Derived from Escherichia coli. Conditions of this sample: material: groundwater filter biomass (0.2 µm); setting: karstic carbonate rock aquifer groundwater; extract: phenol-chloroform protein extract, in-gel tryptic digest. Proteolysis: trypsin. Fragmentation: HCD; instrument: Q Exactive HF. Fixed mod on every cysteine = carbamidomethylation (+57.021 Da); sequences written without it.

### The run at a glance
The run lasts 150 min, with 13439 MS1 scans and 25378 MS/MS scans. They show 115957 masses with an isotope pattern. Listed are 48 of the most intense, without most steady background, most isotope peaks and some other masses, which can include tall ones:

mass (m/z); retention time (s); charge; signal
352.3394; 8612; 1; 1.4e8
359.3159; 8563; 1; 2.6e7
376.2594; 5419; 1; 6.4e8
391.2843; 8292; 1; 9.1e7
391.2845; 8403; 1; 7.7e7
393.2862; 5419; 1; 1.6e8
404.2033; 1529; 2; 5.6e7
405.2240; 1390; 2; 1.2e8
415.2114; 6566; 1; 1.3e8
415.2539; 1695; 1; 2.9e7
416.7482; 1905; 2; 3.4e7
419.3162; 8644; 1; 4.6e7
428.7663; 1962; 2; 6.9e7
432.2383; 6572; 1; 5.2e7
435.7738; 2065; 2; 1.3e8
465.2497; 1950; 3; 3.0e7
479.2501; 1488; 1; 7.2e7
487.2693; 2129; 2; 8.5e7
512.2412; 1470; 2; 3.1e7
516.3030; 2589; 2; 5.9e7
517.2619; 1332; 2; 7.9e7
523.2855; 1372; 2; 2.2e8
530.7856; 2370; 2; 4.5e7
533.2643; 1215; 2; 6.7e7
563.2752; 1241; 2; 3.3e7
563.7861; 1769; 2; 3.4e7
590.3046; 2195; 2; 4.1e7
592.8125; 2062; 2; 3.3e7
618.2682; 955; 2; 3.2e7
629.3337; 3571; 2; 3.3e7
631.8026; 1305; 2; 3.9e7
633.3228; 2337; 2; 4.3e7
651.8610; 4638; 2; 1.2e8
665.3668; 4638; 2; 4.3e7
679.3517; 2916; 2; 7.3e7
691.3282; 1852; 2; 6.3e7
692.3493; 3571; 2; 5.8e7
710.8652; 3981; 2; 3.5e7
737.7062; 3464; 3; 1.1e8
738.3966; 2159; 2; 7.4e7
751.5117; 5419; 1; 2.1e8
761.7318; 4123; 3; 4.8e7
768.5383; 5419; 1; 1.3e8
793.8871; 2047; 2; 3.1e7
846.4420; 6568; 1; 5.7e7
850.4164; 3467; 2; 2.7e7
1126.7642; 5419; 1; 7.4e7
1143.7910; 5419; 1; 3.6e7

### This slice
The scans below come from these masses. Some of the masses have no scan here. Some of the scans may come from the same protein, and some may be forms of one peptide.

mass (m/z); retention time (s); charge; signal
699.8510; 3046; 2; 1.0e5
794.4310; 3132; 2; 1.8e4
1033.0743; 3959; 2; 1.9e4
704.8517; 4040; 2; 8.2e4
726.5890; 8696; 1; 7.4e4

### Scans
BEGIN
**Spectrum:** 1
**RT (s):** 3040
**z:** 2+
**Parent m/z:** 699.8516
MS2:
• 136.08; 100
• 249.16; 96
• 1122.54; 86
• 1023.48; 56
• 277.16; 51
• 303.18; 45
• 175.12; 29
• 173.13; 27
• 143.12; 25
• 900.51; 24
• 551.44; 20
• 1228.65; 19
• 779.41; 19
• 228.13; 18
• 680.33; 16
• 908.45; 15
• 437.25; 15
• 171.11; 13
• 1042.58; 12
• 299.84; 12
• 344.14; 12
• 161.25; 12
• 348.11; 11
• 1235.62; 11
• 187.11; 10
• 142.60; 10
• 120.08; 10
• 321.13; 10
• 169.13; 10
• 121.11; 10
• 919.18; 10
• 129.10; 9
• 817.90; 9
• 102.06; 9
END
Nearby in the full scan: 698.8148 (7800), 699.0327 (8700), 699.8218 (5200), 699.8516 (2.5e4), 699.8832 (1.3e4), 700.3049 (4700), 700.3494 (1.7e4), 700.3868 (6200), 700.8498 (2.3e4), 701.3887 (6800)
Interpretation: YIVN(deam)EVQDVYR
Chance of being right: 0.99
Peak annotations: {"imm. E": 102.06, "imm. Y": 136.08, "y1": 175.12, "int(VQ)": 228.13, "a2": 249.16, "b2": 277.16, "int(VN(deam)E)": 344.14, "y3": 437.25, "y5": 680.33, "y6": 779.41, "y7": 908.45, "y8": 1023.48, "y9": 1122.54, "y10": 1235.62}

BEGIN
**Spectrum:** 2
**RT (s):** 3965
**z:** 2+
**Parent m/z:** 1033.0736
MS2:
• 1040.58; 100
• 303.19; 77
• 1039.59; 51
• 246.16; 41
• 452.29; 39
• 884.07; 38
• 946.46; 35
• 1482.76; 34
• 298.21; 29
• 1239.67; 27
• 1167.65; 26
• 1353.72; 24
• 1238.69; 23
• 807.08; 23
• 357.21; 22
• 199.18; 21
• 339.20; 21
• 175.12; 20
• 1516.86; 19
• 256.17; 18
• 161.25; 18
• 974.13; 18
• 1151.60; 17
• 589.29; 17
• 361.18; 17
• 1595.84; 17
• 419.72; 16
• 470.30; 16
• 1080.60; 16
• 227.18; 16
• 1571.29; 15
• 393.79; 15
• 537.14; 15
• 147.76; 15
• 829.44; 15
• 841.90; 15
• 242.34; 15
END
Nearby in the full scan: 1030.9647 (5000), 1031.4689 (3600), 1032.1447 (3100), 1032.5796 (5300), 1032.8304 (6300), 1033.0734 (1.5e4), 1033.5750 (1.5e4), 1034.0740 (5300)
Interpretation: IIAATIENAQPILQIDN(deam)AR
Chance of being right: 0.98
Peak annotations: {"y1": 175.12, "a2": 199.18, "b2": 227.18, "y2": 246.16, "int(IAA)": 256.17, "b3": 298.21, "int(QPI)": 339.20, "int(IAAT)": 357.21, "y3": 361.18, "b5-18": 452.29, "b5": 470.30, "y5": 589.29, "y9": 1040.58, "y10-17": 1151.60, "y11": 1239.67, "y12": 1353.72, "y13": 1482.76, "y14": 1595.84}

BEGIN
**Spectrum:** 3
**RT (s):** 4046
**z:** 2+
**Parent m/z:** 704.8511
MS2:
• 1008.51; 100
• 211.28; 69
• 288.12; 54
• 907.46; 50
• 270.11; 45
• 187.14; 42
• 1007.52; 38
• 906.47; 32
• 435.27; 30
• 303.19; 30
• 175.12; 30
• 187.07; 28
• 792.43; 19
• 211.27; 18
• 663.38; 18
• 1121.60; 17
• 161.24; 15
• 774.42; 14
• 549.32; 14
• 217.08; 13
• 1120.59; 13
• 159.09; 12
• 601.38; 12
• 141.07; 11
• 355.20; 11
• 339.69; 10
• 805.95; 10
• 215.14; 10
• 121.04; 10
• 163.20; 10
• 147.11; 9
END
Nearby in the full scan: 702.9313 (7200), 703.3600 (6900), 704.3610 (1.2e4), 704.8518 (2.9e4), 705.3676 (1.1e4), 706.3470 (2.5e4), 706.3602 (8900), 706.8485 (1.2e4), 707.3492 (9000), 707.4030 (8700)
Interpretation: ADTLTDEIN(deam)FLR
Chance of being right: 0.70
Peak annotations: {"y1": 175.12, "b2": 187.07, "int(TL-28)": 187.14, "int(TL)": 215.14, "int(DT)": 217.08, "b3-18": 270.11, "b3": 288.12, "y3": 435.27, "y5": 663.38, "y6-18": 774.42, "y6": 792.43, "y7": 907.46, "y8": 1008.51, "y9": 1121.60}

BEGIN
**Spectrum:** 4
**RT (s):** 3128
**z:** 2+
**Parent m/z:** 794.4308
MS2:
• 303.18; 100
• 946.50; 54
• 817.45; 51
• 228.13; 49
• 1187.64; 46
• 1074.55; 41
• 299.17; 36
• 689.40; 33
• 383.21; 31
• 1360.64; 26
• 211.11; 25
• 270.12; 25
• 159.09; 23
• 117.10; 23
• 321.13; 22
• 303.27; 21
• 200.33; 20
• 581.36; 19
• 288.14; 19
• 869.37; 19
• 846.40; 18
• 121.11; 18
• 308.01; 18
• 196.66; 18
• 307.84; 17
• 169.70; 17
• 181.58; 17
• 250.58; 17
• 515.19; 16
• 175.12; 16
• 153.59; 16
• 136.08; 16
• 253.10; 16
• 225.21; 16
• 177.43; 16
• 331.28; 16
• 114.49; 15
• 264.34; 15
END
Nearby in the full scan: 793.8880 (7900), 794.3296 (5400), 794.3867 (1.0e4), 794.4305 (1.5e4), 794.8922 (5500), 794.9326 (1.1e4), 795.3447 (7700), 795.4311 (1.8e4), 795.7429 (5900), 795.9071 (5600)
Interpretation: WTLLQEQGTKT(fo)VR
Chance of being right: 0.35
Next best: WTLLQEQGT(fo)KTVR 0.30; WTLLQEQGTK(fo)TVR 0.20
Same sequence; the site is what is uncertain.
Peak annotations, assuming the first: {"imm. W": 159.09, "y1": 175.12, "b2-18": 270.12, "b2": 288.14, "b3-18": 383.21, "y6": 689.40, "y7": 817.45, "y8": 946.50, "y9": 1074.55, "y10": 1187.64}

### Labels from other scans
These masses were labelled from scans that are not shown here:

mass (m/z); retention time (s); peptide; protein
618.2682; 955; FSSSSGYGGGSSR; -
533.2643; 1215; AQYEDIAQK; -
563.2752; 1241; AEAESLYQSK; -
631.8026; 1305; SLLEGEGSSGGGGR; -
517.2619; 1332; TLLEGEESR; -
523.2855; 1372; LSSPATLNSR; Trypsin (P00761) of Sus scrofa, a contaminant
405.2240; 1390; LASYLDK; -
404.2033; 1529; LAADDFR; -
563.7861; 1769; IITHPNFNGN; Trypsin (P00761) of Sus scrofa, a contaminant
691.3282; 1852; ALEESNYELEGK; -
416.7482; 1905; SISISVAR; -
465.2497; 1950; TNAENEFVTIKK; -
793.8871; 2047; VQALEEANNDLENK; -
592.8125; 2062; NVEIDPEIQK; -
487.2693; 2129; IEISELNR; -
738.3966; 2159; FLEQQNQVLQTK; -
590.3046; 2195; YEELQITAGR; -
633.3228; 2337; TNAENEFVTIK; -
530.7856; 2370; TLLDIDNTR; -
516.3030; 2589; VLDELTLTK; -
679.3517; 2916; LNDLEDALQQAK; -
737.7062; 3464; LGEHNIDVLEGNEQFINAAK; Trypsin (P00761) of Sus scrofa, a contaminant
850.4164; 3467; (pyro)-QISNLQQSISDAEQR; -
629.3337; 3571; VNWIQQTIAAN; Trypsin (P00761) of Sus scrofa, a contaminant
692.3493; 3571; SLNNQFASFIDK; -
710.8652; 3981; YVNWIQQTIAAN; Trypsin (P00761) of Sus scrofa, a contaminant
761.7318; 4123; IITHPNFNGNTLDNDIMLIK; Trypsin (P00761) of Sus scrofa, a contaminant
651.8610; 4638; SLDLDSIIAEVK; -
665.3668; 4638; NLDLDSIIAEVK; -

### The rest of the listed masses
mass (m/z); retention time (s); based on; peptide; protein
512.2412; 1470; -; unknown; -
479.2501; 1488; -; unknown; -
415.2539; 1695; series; likely an ethoxylated polymer, one of a series 44.026 Da apart in neutral mass; -
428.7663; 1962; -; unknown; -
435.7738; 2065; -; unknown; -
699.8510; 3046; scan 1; YIVN(deam)EVQDVYR; rpoC
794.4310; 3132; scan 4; WTLLQEQGTKT(fo)VR (site uncertain); -
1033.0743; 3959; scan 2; IIAATIENAQPILQIDN(deam)AR; -
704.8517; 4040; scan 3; ADTLTDEIN(deam)FLR (uncertain); -
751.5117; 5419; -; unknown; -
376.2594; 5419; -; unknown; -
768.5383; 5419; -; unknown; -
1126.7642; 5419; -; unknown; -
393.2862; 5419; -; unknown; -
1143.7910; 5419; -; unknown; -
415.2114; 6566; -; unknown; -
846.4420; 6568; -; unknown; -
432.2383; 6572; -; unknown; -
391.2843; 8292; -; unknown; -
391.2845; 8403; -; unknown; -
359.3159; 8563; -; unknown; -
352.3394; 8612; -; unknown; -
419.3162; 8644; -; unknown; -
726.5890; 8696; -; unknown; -